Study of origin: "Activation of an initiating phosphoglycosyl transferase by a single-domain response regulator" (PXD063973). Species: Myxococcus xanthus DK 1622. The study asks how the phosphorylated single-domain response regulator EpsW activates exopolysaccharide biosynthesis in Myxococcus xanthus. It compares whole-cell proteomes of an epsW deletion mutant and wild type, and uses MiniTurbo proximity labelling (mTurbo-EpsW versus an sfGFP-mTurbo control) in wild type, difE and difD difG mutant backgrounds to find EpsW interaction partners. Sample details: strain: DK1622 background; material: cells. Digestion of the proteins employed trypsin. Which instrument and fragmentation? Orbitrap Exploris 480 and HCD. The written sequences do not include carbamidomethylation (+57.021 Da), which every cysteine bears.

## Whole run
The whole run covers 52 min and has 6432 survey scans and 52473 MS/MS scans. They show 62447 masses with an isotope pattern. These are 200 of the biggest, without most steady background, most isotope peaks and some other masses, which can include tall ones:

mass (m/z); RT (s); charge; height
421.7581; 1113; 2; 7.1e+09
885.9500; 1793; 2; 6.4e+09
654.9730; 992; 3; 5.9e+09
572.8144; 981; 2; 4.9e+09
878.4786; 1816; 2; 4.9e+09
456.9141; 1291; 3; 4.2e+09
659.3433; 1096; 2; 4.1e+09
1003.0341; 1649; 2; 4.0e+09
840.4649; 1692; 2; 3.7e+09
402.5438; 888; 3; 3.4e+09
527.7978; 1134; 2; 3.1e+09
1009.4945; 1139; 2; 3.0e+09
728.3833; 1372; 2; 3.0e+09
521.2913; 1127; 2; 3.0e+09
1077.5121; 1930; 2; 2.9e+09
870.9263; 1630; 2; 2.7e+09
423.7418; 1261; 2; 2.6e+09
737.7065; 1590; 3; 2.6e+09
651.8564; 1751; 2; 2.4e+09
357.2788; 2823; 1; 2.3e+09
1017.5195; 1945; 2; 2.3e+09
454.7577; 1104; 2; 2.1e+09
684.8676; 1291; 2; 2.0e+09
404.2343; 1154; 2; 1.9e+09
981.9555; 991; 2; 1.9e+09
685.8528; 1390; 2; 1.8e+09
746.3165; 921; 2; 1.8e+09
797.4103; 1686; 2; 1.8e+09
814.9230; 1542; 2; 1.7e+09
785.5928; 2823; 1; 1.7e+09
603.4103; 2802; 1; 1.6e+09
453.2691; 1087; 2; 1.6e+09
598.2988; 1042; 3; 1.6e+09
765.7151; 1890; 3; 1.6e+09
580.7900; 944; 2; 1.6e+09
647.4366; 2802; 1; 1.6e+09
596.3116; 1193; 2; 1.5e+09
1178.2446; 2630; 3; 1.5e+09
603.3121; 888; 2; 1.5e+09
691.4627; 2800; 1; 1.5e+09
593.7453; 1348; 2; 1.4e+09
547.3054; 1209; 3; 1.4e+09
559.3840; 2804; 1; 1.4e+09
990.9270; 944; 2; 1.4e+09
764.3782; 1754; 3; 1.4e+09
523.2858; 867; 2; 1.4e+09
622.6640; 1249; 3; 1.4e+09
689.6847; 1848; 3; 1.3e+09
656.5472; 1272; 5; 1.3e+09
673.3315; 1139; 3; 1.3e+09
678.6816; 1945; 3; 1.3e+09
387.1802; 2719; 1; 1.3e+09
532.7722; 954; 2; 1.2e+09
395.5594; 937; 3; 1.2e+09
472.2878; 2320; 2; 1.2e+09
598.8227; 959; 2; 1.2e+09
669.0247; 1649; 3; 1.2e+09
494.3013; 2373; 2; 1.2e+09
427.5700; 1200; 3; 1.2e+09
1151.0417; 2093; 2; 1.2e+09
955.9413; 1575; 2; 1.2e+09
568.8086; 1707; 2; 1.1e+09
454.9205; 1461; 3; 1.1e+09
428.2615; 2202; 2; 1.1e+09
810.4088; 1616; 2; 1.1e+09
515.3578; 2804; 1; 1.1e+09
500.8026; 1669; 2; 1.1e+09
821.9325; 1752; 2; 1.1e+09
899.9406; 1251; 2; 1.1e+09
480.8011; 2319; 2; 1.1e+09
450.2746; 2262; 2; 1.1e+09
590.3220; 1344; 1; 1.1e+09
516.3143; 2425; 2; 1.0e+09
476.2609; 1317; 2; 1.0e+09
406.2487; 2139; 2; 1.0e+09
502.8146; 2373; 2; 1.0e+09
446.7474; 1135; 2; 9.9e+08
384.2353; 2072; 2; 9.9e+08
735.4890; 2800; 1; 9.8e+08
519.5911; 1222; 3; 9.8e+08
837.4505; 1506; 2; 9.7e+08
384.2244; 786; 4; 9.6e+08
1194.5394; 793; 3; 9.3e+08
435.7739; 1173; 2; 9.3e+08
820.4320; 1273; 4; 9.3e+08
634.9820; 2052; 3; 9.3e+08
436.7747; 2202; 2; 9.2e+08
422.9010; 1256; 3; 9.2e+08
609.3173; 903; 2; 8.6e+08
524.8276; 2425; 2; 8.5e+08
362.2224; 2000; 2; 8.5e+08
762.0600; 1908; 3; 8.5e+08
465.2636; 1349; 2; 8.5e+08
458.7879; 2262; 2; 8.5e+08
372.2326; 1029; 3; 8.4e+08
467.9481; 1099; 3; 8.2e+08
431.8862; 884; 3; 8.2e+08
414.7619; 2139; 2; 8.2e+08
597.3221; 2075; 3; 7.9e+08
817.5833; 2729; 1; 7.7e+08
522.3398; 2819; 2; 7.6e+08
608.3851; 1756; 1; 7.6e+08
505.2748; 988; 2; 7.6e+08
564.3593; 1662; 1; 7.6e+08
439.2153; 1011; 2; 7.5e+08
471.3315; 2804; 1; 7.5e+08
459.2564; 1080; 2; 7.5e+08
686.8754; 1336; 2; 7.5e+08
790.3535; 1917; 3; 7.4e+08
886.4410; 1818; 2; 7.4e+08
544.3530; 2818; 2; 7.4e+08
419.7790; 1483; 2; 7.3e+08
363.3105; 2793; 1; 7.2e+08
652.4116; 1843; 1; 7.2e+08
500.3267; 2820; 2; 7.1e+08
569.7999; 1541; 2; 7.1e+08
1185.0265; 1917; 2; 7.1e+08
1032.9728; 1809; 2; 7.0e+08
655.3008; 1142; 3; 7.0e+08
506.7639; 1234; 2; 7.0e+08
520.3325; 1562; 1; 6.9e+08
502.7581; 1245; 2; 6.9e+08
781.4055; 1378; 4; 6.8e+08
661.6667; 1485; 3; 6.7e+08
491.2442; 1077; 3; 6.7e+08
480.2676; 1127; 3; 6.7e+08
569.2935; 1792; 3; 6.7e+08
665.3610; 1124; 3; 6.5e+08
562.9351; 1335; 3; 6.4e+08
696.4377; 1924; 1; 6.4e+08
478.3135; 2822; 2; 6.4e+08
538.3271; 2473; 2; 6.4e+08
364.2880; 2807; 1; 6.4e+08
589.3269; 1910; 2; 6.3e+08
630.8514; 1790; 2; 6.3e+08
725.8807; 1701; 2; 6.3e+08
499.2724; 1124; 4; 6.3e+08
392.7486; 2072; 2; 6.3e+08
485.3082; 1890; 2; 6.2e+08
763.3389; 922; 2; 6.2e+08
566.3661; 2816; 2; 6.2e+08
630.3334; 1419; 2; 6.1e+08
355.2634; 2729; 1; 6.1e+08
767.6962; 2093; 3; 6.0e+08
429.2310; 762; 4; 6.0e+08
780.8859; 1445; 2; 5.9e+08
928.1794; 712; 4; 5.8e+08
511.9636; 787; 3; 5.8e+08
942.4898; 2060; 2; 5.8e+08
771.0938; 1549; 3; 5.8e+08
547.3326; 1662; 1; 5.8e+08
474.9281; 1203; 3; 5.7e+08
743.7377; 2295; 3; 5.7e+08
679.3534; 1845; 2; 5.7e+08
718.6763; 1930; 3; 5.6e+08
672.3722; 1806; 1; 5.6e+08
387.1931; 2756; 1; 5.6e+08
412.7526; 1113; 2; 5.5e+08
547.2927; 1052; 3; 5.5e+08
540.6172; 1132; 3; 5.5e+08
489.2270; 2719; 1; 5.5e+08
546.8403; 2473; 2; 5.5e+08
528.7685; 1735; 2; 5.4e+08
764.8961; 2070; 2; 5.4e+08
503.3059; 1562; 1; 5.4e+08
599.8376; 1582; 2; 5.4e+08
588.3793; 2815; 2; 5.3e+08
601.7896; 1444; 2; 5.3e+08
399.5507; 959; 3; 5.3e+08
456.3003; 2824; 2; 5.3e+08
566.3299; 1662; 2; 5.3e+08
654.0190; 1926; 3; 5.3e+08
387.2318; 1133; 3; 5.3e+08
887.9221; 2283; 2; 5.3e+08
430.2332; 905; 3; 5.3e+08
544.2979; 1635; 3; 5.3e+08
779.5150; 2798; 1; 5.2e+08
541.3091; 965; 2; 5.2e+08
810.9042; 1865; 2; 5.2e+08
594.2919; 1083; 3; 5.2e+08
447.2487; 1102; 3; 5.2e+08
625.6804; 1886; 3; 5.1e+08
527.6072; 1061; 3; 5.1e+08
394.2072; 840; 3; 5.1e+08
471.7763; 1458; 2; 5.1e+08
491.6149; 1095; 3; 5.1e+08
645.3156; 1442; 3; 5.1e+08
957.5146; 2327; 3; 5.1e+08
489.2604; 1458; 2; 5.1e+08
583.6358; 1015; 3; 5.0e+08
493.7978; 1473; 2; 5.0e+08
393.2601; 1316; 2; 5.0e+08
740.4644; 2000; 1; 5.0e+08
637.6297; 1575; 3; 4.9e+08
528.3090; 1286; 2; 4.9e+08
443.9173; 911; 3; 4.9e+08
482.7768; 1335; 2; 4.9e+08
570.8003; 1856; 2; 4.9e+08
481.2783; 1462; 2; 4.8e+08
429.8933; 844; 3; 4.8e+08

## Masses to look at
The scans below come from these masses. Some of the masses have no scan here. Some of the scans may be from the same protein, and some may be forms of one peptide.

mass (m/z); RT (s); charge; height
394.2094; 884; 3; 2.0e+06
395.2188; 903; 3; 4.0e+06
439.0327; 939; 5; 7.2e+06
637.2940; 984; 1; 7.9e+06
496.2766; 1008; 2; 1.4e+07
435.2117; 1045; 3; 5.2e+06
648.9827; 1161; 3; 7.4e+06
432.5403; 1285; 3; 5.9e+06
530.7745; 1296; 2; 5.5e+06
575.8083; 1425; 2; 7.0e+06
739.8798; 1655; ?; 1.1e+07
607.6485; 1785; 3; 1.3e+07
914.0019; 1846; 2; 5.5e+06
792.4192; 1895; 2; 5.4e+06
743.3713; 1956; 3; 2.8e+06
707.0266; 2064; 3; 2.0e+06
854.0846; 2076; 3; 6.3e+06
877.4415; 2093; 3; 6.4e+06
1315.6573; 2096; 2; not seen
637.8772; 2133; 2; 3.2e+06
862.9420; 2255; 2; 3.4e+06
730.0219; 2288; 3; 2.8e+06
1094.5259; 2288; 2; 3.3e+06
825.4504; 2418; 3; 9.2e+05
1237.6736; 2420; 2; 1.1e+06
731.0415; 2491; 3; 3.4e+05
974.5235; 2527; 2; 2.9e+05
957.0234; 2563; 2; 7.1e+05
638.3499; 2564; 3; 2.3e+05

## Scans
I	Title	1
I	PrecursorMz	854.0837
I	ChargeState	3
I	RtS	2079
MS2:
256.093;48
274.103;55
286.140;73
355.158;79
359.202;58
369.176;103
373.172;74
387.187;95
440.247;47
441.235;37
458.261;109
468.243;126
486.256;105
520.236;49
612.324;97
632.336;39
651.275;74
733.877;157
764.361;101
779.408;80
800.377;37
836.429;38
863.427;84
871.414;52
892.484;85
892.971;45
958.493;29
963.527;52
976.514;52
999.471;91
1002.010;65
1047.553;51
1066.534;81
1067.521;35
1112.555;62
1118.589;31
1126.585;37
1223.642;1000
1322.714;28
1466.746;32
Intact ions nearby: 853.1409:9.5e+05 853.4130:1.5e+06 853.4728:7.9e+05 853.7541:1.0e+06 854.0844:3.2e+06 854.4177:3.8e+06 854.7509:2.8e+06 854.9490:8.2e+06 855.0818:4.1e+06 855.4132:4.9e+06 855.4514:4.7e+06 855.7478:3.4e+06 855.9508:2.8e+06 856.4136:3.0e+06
Ranked matches:
* GDASVESMLDTCTAVAHLVATGVQK | 60%
Protein: FHA/GAF domain protein (MXAN_6571, Q1CY30), if the peptide is right
Fragment ions:
  892.484 y(17)++

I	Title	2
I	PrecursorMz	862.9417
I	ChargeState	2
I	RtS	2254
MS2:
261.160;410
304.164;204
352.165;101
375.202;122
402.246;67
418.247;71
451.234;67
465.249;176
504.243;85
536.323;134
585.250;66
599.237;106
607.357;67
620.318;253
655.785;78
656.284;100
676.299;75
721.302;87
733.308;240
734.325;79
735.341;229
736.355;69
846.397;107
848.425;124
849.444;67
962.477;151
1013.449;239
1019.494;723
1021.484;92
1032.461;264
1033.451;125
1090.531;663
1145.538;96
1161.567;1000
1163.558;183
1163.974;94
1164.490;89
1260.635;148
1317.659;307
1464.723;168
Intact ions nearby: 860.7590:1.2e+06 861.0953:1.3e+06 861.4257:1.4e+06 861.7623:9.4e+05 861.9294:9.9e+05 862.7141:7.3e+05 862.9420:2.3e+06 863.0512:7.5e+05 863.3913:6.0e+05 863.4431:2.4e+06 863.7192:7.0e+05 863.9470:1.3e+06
Ranked matches:
* LFFGVAAGNLDSMLNR | 99%
Protein: Radical SAM domain protein (MXAN_5510, Q1D120)
Fragment ions:
  261.160 b(2)
  304.164 internal FGV
  352.165 internal FFG
  375.202 internal FGVA
  402.246 y(3)
  451.234 internal FFGV
  465.249 b(4)
  620.318 y(5)
  735.341 y(6)
  848.425 y(7)
  962.477 y(8)
  1019.494 y(9)
  1090.531 y(10)
  1161.567 y(11)
  1260.635 y(12)
  1317.659 y(13)
  1464.723 y(14)

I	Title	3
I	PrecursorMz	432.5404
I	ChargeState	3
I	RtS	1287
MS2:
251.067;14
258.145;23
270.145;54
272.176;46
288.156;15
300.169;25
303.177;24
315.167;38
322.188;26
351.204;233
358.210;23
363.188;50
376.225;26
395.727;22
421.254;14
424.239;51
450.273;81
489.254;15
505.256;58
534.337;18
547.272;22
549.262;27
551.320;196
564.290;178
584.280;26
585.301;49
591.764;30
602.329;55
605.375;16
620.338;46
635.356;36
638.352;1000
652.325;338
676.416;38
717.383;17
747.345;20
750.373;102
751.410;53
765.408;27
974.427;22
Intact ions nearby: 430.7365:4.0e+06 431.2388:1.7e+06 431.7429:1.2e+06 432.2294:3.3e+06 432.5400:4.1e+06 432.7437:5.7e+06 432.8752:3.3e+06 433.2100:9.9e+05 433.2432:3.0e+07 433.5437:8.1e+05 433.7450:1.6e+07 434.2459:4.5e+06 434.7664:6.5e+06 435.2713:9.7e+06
Ranked matches:
* IAHFDYWSEK | 90%
Protein: Radical SAM domain protein (MXAN_5510, Q1D120)
Fragment ions:
  258.145 y(2)-H2O
  322.188 b(3)
  363.188 y(3)
  549.262 y(4)
  584.280 b(5)
  591.764 y(9)++
  747.345 b(6)
  974.427 y(7)

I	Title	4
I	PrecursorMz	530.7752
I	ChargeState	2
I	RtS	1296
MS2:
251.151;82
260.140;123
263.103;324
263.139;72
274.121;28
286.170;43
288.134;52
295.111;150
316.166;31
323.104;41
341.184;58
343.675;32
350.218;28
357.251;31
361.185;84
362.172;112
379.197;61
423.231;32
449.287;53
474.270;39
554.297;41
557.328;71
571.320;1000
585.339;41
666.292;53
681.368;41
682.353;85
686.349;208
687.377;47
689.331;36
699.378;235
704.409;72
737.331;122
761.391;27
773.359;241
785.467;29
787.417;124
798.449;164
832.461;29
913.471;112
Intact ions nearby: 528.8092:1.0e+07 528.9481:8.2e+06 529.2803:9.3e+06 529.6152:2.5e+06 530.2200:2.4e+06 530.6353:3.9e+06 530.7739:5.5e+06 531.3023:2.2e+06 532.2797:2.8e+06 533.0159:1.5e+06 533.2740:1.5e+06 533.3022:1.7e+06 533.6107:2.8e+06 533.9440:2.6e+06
Ranked matches:
* FDVQPLGER | 99%
Protein: FHA/GAF domain protein (MXAN_6571, Q1CY30)
Fragment ions:
  263.103 b(2)
  341.184 y(6)-H2O++
  361.185 y(3)
  362.172 b(3)
  474.270 y(4)
  554.297 y(5)-NH3
  571.320 y(5)
  681.368 y(6)-H2O
  682.353 b(6)-H2O
  699.378 y(6)
  798.449 y(7)
  913.471 y(8)
Likely interfering peptide: VVLHPASVTEAELPK [z=3] - y(3) 357.251, b(4) 449.287, y(5) 557.328, b(7) 704.409, y(7) 787.417

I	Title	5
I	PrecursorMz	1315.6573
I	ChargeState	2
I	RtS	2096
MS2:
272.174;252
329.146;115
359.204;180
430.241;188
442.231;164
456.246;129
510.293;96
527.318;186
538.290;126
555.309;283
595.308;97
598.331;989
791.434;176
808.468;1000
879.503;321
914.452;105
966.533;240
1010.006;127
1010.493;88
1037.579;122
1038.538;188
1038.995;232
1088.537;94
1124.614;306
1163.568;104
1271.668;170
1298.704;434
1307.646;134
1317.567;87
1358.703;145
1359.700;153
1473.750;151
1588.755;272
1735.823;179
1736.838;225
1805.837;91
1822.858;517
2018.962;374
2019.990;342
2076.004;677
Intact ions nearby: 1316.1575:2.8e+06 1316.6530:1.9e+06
Ranked matches:
* LLDNVGPVSFDDSFSASAPLPAASPR | 99%
Protein: FHA/GAF domain protein (MXAN_6571, Q1CY30)
Fragment ions:
  272.174 y(2)
  329.146 internal DNV
  359.204 y(3)
  430.241 y(4)
  442.231 internal LDNV
  456.246 b(4)
  527.318 a(5)
  538.290 b(5)-NH3
  555.309 b(5)
  595.308 b(6)-NH3
  598.331 y(6)
  791.434 b(8)-NH3
  808.468 b(8)
  879.503 y(9)
  966.533 y(10)
  1010.006 y(20)++
  1037.579 y(11)
  1124.614 y(12)
  1271.668 y(13)
  1358.703 y(14)
  1359.700 y(14) iso1
  1473.750 y(15)
  1588.755 y(16)
  1735.823 y(17)
  1736.838 y(17) iso1
  1805.837 b(18)-NH3
  1822.858 b(18)
  2018.962 y(20)
  2076.004 y(21)

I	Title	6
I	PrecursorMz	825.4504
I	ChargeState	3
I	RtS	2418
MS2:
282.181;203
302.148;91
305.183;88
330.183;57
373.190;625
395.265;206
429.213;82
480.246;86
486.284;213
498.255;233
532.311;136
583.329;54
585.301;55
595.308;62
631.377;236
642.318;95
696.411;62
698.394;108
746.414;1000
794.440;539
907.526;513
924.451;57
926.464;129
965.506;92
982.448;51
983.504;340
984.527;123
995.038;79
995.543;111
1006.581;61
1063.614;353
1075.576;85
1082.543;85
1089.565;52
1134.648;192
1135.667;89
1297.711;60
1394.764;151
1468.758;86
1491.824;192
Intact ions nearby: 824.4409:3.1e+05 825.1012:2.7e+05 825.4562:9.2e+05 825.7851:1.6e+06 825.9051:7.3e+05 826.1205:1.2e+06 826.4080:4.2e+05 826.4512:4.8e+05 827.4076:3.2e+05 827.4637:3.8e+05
Ranked matches:
* VLCIPIGTEPPYAGVLYVNLSAK | 99%
Protein: FHA/GAF domain protein (MXAN_6571, Q1CY30)
Fragment ions:
  305.183 y(3)
  373.190 b(3)
  429.213 internal PPYA
  498.255 internal PIGTE
  532.311 y(5)
  583.329 b(5)
  585.301 internal PPYAGV
  595.308 internal PIGTEP
  631.377 y(6)
  696.411 b(6)
  746.414 y(14)++
  794.440 y(7)
  907.526 y(8)
  965.506 b(9)-H2O
  995.038 y(19)++
  995.543 y(19)++ iso1
  1006.581 y(9)
  1063.614 y(10)
  1134.648 y(11)
  1297.711 y(12)
  1394.764 y(13)
  1468.758 b(14)
  1491.824 y(14)

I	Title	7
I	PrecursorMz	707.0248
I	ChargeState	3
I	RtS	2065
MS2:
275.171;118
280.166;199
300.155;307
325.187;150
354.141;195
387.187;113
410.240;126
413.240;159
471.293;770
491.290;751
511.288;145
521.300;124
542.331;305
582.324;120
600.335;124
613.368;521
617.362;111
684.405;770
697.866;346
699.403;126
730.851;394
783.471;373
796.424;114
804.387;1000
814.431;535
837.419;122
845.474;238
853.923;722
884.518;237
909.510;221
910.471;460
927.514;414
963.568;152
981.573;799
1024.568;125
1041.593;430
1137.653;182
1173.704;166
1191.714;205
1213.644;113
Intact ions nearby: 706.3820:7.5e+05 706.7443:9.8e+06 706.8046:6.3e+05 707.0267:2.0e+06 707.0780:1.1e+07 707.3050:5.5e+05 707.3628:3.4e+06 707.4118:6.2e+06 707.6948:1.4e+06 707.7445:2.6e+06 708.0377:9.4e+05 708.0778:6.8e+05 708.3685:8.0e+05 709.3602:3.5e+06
Ranked matches:
* ADLLVFGMGERPIMEVADR | 60%
Protein: Radical SAM domain protein (MXAN_5510, Q1D120), if the peptide is right
Fragment ions:
  300.155 b(3)
  413.240 b(4)
  730.851 y(13)++
  804.387 y(14)++
  853.923 y(15)++
  910.471 y(16)++
Likely interfering peptide: LAGSVTAVDIPLPTVAAAPVQK [z=3] - y(2) 275.171, y(4) 471.293, y(5) 542.331, b(7) 600.335, y(6) 613.368, y(7) 684.405, b(8) 699.403, y(8) 783.471, b(9) 814.431, y(9) 884.518, b(10) 927.514, y(10) 981.573, b(11) 1024.568, b(12) 1137.653, y(12) 1191.714

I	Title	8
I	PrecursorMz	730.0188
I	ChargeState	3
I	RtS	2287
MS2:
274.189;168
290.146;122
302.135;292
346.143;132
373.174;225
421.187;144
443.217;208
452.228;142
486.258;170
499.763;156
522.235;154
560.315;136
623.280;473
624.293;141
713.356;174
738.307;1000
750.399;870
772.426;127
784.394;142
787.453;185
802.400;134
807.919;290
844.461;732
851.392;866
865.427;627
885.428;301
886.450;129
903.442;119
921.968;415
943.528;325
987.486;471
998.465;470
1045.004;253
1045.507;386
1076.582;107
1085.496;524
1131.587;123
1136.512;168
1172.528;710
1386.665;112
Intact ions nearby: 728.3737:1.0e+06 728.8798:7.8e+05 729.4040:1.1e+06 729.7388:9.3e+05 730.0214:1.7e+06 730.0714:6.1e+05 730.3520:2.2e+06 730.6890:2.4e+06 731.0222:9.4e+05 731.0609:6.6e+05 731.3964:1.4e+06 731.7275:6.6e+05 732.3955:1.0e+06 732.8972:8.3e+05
Ranked matches:
* TAEALSSAATLSSFLDTTMDR | 99%
Protein: FHA/GAF domain protein (MXAN_6571, Q1CY30)
Fragment ions:
  290.146 y(2)
  302.135 b(3)
  373.174 b(4)
  421.187 y(3)
  486.258 b(5)
  522.235 y(4)
  623.280 y(5)
  713.356 b(8)-H2O
  738.307 y(6)
  784.394 b(9)-H2O
  802.400 b(9)
  851.392 y(7)
  885.428 b(10)-H2O
  903.442 b(10)
  998.465 y(8)
  1085.496 y(9)
  1172.528 y(10)
  1386.665 y(12)

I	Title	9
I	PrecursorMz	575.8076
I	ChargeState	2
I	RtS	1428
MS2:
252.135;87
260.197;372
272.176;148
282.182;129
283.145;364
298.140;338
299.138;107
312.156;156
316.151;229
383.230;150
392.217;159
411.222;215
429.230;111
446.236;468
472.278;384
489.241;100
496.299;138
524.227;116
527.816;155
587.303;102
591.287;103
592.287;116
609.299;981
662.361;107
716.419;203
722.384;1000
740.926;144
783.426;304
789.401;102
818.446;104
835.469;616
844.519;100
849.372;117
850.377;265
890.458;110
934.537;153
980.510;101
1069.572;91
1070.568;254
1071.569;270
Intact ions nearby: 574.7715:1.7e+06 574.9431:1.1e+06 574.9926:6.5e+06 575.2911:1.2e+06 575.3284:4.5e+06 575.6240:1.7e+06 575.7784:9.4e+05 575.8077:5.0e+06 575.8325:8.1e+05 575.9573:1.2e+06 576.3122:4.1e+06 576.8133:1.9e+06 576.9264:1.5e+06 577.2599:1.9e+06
Ranked matches:
* ESVILYGVDR | 99%
Protein: FHA/GAF domain protein (MXAN_6571, Q1CY30)
Fragment ions:
  298.140 b(3)-H2O
  316.151 b(3)
  411.222 b(4)-H2O
  429.230 b(4)
  446.236 y(4)
  591.287 y(5)-H2O
  609.299 y(5)
  722.384 y(6)
  818.446 y(7)-NH3
  835.469 y(7)
  934.537 y(8)

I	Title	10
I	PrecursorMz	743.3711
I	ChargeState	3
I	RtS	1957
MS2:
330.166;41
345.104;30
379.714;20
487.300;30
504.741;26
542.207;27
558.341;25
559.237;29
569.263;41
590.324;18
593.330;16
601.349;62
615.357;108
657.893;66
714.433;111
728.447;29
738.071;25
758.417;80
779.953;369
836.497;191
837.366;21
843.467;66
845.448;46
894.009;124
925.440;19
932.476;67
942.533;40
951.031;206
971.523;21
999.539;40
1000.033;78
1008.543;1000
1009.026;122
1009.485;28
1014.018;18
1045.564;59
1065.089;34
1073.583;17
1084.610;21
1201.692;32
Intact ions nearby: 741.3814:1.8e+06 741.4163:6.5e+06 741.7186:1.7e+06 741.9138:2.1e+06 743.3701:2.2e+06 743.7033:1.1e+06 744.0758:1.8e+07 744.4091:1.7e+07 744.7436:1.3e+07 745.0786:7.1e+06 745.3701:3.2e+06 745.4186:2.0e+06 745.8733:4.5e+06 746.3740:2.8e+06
Ranked matches:
* QPNTVENAATEMVDLGAGGVVR | 90%
Protein: FHA/GAF domain protein (MXAN_6571, Q1CY30)
Fragment ions:
  487.300 y(5)
  558.341 y(6)
  615.357 y(7)
  728.447 y(8)
  837.366 b(8)-NH3
  843.467 y(9)
  925.440 b(9)
  942.533 y(10)
  1073.583 y(11)

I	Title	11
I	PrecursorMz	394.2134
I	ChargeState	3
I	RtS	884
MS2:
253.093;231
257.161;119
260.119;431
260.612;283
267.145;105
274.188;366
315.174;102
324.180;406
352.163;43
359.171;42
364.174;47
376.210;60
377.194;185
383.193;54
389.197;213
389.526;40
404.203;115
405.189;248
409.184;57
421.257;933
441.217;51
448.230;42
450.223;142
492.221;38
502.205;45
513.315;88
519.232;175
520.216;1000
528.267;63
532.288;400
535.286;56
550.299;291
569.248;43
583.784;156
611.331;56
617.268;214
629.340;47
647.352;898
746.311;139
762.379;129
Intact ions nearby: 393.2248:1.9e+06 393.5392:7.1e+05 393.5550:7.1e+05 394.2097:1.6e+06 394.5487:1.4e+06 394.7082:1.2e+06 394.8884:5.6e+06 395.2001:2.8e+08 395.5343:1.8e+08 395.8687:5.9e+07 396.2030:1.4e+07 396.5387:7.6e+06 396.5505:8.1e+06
Ranked matches:
* HATGAMVPAAVR | 90%
Protein: FHA/GAF domain protein (MXAN_6571, Q1CY30)
Fragment ions:
  257.161 y(5)++
  274.188 y(2)
  383.193 b(8)++
  513.315 y(5)
  569.248 b(6)
Likely interfering peptide: QGVHDPEFVR [z=3] - y(3) 421.257, y(4) 550.299, y(5) 647.352, y(6) 762.379

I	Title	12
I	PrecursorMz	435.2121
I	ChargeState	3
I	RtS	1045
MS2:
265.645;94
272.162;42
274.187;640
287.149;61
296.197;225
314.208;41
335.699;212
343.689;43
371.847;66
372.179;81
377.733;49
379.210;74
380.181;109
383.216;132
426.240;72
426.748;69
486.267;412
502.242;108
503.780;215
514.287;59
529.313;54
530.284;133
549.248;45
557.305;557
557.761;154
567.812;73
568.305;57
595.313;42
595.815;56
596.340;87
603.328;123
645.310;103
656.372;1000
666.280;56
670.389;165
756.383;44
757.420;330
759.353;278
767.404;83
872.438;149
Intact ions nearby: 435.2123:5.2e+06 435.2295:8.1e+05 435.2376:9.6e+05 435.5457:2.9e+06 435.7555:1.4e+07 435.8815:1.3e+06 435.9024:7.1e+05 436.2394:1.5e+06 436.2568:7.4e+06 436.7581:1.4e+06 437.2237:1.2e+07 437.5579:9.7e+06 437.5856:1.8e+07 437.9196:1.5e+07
Ranked matches:
* ATQMLNDFHAR | 99%
Protein: FHA/GAF domain protein (MXAN_6571, Q1CY30)
Fragment ions:
  265.645 y(4)++
  380.181 y(6)++
  383.216 y(3)
  502.242 y(8)++
  530.284 y(4)
  557.761 y(9)-NH3++
  645.310 y(5)
  759.353 y(6)
  872.438 y(7)
Likely interfering peptide: LTVAPDVR [z=2] - y(2) 274.187, b(3) 314.208, y(4) 486.267, y(5) 557.305, y(6) 656.372, y(7) 757.420

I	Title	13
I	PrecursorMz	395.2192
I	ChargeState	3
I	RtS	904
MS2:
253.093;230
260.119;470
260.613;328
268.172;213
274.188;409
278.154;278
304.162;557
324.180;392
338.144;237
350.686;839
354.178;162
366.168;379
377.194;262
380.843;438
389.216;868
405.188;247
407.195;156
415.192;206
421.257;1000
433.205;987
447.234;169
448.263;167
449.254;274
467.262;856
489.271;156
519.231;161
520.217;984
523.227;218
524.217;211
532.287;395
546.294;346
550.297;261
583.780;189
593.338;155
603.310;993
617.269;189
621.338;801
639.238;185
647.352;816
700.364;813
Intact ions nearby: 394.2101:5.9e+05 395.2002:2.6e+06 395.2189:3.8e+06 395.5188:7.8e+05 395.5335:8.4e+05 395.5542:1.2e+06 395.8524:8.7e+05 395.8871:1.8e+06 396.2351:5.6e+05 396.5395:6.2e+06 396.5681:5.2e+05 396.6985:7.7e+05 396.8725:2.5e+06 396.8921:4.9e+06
Ranked matches:
* QGGKLPGLEER | 99%
Protein: FHA/GAF domain protein (MXAN_6571, Q1CY30)
Fragment ions:
  304.162 y(2)
  350.686 y(6)++
  354.178 b(4)-NH3
  389.216 precursor-H2O+++
  415.192 y(3)-H2O
  433.205 y(3)
  467.262 b(5)-NH3
  546.294 y(4)
  603.310 y(5)
  621.338 b(7)-NH3
  700.364 y(6)

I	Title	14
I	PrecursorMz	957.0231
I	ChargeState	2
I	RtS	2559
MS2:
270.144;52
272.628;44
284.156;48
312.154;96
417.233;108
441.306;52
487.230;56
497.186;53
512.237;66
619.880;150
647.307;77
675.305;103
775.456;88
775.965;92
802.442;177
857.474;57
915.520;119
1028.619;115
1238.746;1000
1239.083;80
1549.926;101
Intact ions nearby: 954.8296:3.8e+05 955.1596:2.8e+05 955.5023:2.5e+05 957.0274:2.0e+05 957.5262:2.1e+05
Ranked matches:
* EAYPDVPIILGGIEASLR | 90%
Protein: Radical SAM domain protein (MXAN_5510, Q1D120)
Fragment ions:
  619.880 y(12)++
  647.307 a(6)
  675.305 b(6)
  775.456 y(15)++
  775.965 y(15)++ iso1
  802.442 y(8)
  915.520 y(9)
  1028.619 y(10)
  1238.746 y(12)

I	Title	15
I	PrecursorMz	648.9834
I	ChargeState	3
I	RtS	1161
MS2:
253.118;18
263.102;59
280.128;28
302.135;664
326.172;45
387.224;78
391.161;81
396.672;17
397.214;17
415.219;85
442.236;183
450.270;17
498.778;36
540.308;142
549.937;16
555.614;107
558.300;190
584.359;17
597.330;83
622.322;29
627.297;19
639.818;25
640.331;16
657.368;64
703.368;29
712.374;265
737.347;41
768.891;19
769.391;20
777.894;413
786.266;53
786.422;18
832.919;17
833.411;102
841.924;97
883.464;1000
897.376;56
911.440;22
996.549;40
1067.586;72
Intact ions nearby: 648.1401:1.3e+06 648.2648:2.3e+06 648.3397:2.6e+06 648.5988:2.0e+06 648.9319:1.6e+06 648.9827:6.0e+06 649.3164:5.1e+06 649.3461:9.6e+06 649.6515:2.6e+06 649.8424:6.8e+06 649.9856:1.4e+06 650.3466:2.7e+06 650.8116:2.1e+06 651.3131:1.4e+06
Ranked matches:
* DFQMETNPGNARPLAQR | 90%
Protein: Radical SAM domain protein (MXAN_5510, Q1D120)
Fragment ions:
  263.102 b(2)
  391.161 b(3)
  540.308 y(10)++
  597.330 y(11)++
  703.368 y(13)-H2O++
  712.374 y(13)++
  768.891 y(14)-H2O++
  769.391 y(14)-H2O++ iso1
  777.894 y(14)++
  832.919 y(15)-H2O++
  833.411 y(15)-NH3++
  841.924 y(15)++
Likely interfering peptide: TEALPEVPGQTR [z=2] - b(3) 302.135, b(4) 415.219, y(5) 558.300, y(6) 657.368, y(8) 883.464, y(9) 996.549, y(10) 1067.586

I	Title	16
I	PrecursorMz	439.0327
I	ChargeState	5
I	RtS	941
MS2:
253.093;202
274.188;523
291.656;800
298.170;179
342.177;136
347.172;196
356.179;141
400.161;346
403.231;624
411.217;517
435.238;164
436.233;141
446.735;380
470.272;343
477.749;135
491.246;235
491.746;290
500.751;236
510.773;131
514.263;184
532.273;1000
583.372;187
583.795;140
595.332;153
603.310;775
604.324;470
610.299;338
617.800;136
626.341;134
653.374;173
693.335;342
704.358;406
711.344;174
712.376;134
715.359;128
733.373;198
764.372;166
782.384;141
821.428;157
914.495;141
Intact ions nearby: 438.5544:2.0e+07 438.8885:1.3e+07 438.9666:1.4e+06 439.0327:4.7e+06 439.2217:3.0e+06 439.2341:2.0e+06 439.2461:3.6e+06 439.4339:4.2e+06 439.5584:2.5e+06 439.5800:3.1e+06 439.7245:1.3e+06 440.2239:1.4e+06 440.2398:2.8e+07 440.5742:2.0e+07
Ranked matches:
* ELAAHHVGGQLSVAPEHVSPR | 60%
Protein: Radical SAM domain protein (MXAN_5510, Q1D120), if the peptide is right
Fragment ions:
  298.170 y(5)++
  342.177 y(3)-NH3
  411.217 y(7)++
  446.735 y(8)++
  491.746 b(10)-H2O++
  500.751 b(10)++
  595.332 y(5)
  821.428 y(7)
Likely interfering peptide: FDHPITAEEVR [z=3] - y(2) 274.188, b(3) 400.161, y(3) 403.231, y(4) 532.273, y(5) 603.310, b(5) 610.299, y(6) 704.358, b(6) 711.344, b(7) 782.384, y(8) 914.495

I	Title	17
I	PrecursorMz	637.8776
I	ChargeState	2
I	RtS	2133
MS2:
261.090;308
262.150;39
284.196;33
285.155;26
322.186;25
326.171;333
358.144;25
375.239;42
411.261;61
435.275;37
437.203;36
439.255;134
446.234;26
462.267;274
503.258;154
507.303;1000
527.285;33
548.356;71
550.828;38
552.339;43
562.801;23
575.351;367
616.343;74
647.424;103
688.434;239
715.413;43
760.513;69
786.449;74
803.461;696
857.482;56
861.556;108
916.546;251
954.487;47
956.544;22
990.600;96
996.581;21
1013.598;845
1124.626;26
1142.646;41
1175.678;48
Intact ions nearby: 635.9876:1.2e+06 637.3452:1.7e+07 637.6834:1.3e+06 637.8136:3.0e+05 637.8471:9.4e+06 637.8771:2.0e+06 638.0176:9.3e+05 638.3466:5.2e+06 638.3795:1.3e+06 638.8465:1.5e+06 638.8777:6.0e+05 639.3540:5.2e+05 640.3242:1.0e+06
Ranked matches:
* VGQETLVLLFR | 90%
Protein: FHA/GAF domain protein (MXAN_6571, Q1CY30)
Fragment ions:
  285.155 b(3)
  322.186 y(2)
  435.275 y(3)
  548.356 y(4)
  550.828 y(9)-H2O++
  647.424 y(5)
  760.513 y(6)
  861.556 y(7)
  990.600 y(8)
  1175.678 y(10)
Likely interfering peptide: MEPLDILSLSR [z=2] - b(2) 261.090, y(2) 262.150, b(3) 358.144, y(4) 462.267, y(5) 575.351, y(6) 688.434, y(7) 803.461, y(8) 916.546, y(9) 1013.598, y(10) 1142.646

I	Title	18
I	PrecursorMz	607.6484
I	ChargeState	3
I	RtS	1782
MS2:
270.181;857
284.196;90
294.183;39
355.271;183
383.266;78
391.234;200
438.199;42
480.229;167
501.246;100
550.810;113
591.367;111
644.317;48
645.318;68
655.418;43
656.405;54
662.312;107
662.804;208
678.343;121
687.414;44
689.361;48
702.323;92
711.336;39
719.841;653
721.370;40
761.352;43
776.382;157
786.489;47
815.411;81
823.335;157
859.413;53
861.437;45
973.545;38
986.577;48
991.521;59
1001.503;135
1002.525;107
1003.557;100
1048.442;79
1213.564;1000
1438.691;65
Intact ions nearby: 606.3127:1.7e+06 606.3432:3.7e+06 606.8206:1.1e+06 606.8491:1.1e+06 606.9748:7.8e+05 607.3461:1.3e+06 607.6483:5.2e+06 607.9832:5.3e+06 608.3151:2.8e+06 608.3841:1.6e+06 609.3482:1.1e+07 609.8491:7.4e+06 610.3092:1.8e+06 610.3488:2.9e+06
Ranked matches:
* VGLLPQPDWHSAEPFK | 99%
Protein: Radical SAM domain protein (MXAN_5510, Q1D120)
Fragment ions:
  270.181 b(3)
  284.196 internal GLL
  294.183 y(2)
  355.271 a(4)
  383.266 b(4)
  391.234 y(3)
  438.199 internal PQPD
  501.246 y(8)++
  662.312 y(11)-H2O++
  662.804 y(11)-NH3++
  678.343 y(6)
  687.414 b(7)-H2O
  719.841 y(12)++
  776.382 y(13)++
  815.411 y(7)
  861.437 y(15)++
  1213.564 y(10)

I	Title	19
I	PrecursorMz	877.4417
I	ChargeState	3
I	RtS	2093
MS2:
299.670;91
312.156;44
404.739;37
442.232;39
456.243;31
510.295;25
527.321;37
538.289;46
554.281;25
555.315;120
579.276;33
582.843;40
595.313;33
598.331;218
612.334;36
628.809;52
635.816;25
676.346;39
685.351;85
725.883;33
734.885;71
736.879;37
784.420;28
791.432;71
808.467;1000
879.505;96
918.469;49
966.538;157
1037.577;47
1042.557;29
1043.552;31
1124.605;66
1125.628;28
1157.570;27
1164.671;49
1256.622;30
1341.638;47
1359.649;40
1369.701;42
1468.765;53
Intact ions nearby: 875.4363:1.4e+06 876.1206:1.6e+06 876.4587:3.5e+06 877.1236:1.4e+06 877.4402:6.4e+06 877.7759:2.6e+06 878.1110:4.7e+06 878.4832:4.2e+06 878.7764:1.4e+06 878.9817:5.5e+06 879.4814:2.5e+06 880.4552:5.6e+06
The same neutral mass as scan 5, at another charge and at about the same time. Shared peaks include that scan's b(4), b(5), y(6), y(9), y(10), y(11) and y(12).
Ranked matches:
* LLDNVGPVSFDDSFSASAPLPAASPR | 99%
Protein: FHA/GAF domain protein (MXAN_6571, Q1CY30)
Fragment ions:
  299.670 y(6)++
  404.739 y(8)++
  442.232 internal LDNV
  456.243 b(4)
  527.321 a(5)
  538.289 b(5)-NH3
  555.315 b(5)
  595.313 b(6)-NH3
  598.331 y(6)
  612.334 b(6)
  791.432 b(8)-NH3
  879.505 y(9)
  966.538 y(10)
  1037.577 y(11)
  1042.557 b(10)
  1043.552 b(10) iso1
  1124.605 y(12)
  1341.638 b(13)-H2O
  1359.649 b(13)

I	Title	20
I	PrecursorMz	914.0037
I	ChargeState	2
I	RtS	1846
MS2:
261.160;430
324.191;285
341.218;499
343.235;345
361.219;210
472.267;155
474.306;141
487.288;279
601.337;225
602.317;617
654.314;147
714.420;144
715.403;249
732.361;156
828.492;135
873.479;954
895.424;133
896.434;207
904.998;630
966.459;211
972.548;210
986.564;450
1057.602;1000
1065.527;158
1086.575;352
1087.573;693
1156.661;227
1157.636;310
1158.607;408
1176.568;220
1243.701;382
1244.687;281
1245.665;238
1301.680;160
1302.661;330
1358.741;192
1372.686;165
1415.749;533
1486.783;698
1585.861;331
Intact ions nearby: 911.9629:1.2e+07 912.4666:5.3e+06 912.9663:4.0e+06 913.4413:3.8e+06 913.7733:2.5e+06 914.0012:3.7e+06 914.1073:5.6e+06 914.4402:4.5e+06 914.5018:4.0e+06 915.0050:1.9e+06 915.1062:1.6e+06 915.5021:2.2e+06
Ranked matches:
* QLVAGDSVALGENVLSVR | 99%
Protein: FHA/GAF domain protein (MXAN_6571, Q1CY30)
Fragment ions:
  324.191 b(3)-NH3
  341.218 b(3)
  361.219 y(3)
  474.306 y(4)
  654.314 b(7)-NH3
  873.479 y(8)
  904.998 precursor-H2O++
  986.564 y(9)
  1057.602 y(10)
  1156.661 y(11)
  1243.701 y(12)
  1358.741 y(13)
  1415.749 y(14)
  1486.783 y(15)
  1585.861 y(16)

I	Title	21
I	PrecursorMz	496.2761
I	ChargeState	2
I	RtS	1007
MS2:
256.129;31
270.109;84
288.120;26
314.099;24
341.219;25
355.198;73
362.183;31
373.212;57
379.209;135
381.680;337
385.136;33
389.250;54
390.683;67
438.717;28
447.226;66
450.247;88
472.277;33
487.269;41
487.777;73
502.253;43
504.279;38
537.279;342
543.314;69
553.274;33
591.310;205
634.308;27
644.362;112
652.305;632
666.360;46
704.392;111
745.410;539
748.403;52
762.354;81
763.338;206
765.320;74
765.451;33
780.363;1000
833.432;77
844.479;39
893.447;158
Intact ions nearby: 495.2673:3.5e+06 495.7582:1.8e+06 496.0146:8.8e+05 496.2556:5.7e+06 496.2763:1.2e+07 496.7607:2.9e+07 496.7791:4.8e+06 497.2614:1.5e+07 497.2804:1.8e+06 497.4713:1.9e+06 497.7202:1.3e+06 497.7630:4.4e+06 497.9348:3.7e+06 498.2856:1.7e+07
Ranked matches:
* FVTTAVEPK | 99%
Protein: Probable GTP-binding protein EngB (engB, Q1D7Z0)
Fragment ions:
  355.198 y(3)-H2O
  373.212 y(3)
  472.277 y(4)
  487.269 precursor-H2O++
  543.314 y(5)
  644.362 y(6)
  745.410 y(7)
  844.479 y(8)
Likely interfering peptide: VLQDSAFGR [z=2] - b(3) 341.219, y(3) 379.209, y(4) 450.247, y(5) 537.279, y(6) 652.305, y(7) 780.363, y(8) 893.447

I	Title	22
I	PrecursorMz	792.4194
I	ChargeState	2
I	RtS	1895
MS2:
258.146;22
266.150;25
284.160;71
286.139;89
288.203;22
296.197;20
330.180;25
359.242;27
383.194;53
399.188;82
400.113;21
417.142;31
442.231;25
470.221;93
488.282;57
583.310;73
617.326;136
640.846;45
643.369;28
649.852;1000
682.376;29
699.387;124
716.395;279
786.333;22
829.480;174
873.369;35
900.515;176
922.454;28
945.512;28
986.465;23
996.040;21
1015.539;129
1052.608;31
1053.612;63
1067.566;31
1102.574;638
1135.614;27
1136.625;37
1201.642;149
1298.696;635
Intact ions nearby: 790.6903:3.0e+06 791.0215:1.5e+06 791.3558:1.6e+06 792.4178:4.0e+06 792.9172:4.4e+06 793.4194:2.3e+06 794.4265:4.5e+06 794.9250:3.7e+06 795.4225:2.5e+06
Ranked matches:
* GEVPVSDAIVEEALR | 99%
Protein: FHA/GAF domain protein (MXAN_6571, Q1CY30)
Fragment ions:
  258.146 a(3)
  266.150 internal PVS-H2O
  284.160 internal PVS
  286.139 b(3)
  288.203 y(2)
  296.197 internal VPV
  359.242 y(3)
  383.194 b(4)
  399.188 internal PVSD
  470.221 internal PVSDA
  488.282 y(4)
  583.310 internal PVSDAI
  617.326 y(5)
  640.846 y(12)-H2O++
  649.852 y(12)++
  699.387 y(13)++
  716.395 y(6)
  829.480 y(7)
  900.515 y(8)
  1015.539 y(9)
  1102.574 y(10)
  1201.642 y(11)
  1298.696 y(12)

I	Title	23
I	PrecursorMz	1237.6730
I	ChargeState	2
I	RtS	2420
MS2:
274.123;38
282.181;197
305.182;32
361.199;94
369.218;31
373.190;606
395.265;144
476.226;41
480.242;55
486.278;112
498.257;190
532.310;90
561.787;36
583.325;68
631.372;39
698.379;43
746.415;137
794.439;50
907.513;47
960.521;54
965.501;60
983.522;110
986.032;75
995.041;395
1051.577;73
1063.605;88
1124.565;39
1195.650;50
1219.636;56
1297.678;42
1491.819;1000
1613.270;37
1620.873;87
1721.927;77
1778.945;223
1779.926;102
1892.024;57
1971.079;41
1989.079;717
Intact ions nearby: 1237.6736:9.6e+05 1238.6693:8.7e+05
The same neutral mass as scan 6, at another charge and at about the same time. The peaks in common include scan 6's y(5), y(6), y(7), y(8), y(10), y(14), y(14)++ and y(19)++.
Ranked matches:
* VLCIPIGTEPPYAGVLYVNLSAK | 99%
Protein: FHA/GAF domain protein (MXAN_6571, Q1CY30)
Fragment ions:
  274.123 internal LC
  305.182 y(3)
  373.190 b(3)
  486.278 b(4)
  498.257 internal PIGTE
  532.310 y(5)
  583.325 b(5)
  631.372 y(6)
  746.415 y(14)++
  794.439 y(7)
  907.513 y(8)
  965.501 b(9)-H2O
  983.522 b(9)
  986.032 y(19)-H2O++
  995.041 y(19)++
  1051.577 y(20)++
  1063.605 y(10)
  1491.819 y(14)
  1620.873 y(15)
  1721.927 y(16)
  1778.945 y(17)
  1892.024 y(18)
  1971.079 y(19)-H2O
  1989.079 y(19)

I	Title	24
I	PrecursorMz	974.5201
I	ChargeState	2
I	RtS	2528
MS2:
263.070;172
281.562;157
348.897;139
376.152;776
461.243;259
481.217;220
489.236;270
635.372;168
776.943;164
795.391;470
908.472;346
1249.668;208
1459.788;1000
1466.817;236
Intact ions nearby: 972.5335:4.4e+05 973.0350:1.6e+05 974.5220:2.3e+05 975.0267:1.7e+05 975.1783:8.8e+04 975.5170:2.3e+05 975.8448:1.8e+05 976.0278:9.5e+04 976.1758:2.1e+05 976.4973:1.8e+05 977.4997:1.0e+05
Ranked matches:
* LM[Oxidation]DLPLEVILPFSSTEK | 90%
Protein: Probable GTP-binding protein EngB (engB, Q1D7Z0)
Fragment ions:
  263.070 internal M[Oxidation]D
  376.152 b(3)
  461.243 a(4)
  489.236 b(4)
  635.372 b(6)-CH4SO
  795.391 y(7)
  908.472 y(8)
  1249.668 y(11)
  1459.788 y(13)

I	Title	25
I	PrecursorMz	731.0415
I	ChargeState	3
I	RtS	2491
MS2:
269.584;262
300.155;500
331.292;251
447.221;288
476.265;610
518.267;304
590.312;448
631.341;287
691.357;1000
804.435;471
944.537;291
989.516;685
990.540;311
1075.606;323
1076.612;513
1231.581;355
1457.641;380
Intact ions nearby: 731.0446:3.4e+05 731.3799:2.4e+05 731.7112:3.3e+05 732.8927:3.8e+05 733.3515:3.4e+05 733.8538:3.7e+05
Ranked matches:
* VAAFEVLEEDVGQLTNPGFR | 90%
Protein: FHA/GAF domain protein (MXAN_6571, Q1CY30)
Fragment ions:
  476.265 y(4)
  518.267 b(5)
  590.312 y(5)
  691.357 y(6)
  804.435 y(7)
  989.516 y(9)

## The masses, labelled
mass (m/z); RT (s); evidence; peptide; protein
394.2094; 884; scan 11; HATGAMVPAAVR; FHA/GAF domain protein (Q1CY30)
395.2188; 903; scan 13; QGGKLPGLEER; FHA/GAF domain protein (Q1CY30)
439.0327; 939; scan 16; ELAAHHVGGQLSVAPEHVSPR (uncertain); Radical SAM domain protein (Q1D120), if the peptide is right
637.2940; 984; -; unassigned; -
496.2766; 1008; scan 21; FVTTAVEPK; engB
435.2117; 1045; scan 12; ATQMLNDFHAR; FHA/GAF domain protein (Q1CY30)
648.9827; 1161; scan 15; DFQMETNPGNARPLAQR; Radical SAM domain protein (Q1D120)
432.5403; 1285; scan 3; IAHFDYWSEK; Radical SAM domain protein (Q1D120)
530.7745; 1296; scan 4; FDVQPLGER; FHA/GAF domain protein (Q1CY30)
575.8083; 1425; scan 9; ESVILYGVDR; FHA/GAF domain protein (Q1CY30)
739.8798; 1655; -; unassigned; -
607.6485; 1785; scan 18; VGLLPQPDWHSAEPFK; Radical SAM domain protein (Q1D120)
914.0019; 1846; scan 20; QLVAGDSVALGENVLSVR; FHA/GAF domain protein (Q1CY30)
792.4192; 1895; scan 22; GEVPVSDAIVEEALR; FHA/GAF domain protein (Q1CY30)
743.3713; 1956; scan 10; QPNTVENAATEMVDLGAGGVVR; FHA/GAF domain protein (Q1CY30)
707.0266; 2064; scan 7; ADLLVFGMGERPIMEVADR (uncertain); Radical SAM domain protein (Q1D120), if the peptide is right
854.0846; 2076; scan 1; GDASVESMLDTCTAVAHLVATGVQK (uncertain); FHA/GAF domain protein (Q1CY30), if the peptide is right
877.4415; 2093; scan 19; LLDNVGPVSFDDSFSASAPLPAASPR; FHA/GAF domain protein (Q1CY30)
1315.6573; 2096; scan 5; LLDNVGPVSFDDSFSASAPLPAASPR; FHA/GAF domain protein (Q1CY30)
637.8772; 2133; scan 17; VGQETLVLLFR; FHA/GAF domain protein (Q1CY30)
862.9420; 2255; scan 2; LFFGVAAGNLDSMLNR; Radical SAM domain protein (Q1D120)
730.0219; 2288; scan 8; TAEALSSAATLSSFLDTTMDR; FHA/GAF domain protein (Q1CY30)
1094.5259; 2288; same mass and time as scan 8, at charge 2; TAEALSSAATLSSFLDTTMDR; FHA/GAF domain protein (Q1CY30)
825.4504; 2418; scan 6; VLCIPIGTEPPYAGVLYVNLSAK; FHA/GAF domain protein (Q1CY30)
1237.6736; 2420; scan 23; VLCIPIGTEPPYAGVLYVNLSAK; FHA/GAF domain protein (Q1CY30)
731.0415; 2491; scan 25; VAAFEVLEEDVGQLTNPGFR; FHA/GAF domain protein (Q1CY30)
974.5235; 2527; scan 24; LM[Oxidation]DLPLEVILPFSSTEK; engB
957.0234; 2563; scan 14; EAYPDVPIILGGIEASLR; Radical SAM domain protein (Q1D120)
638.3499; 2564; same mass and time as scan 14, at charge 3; EAYPDVPIILGGIEASLR; Radical SAM domain protein (Q1D120)

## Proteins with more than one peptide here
- Scans 2, 3, 14, 15 and 18: 5 peptides of Radical SAM domain protein (MXAN_5510, Q1D120). These scans cover residues 59-74, 81-96, 132-149, 151-160 and 252-268 of its 671 residues. Scans 7 and 16 may belong here too.
- Scans 4, 5, 6, 8, 9, 10, 11, 12, 13, 17, 19, 20, 22, 23 and 25: 13 peptides of FHA/GAF domain protein (MXAN_6571, Q1CY30). These scans cover residues 77-116, 141-198, 214-225, 233-247, 267-299, 360-370, 394-404, 525-533 and 542-561 of its 561 residues. Scan 1 may belong here too.
- Scans 21 and 24: 2 peptides of Probable GTP-binding protein EngB (engB, Q1D7Z0). These scans cover residues 9-17 and 170-186 of its 206 residues.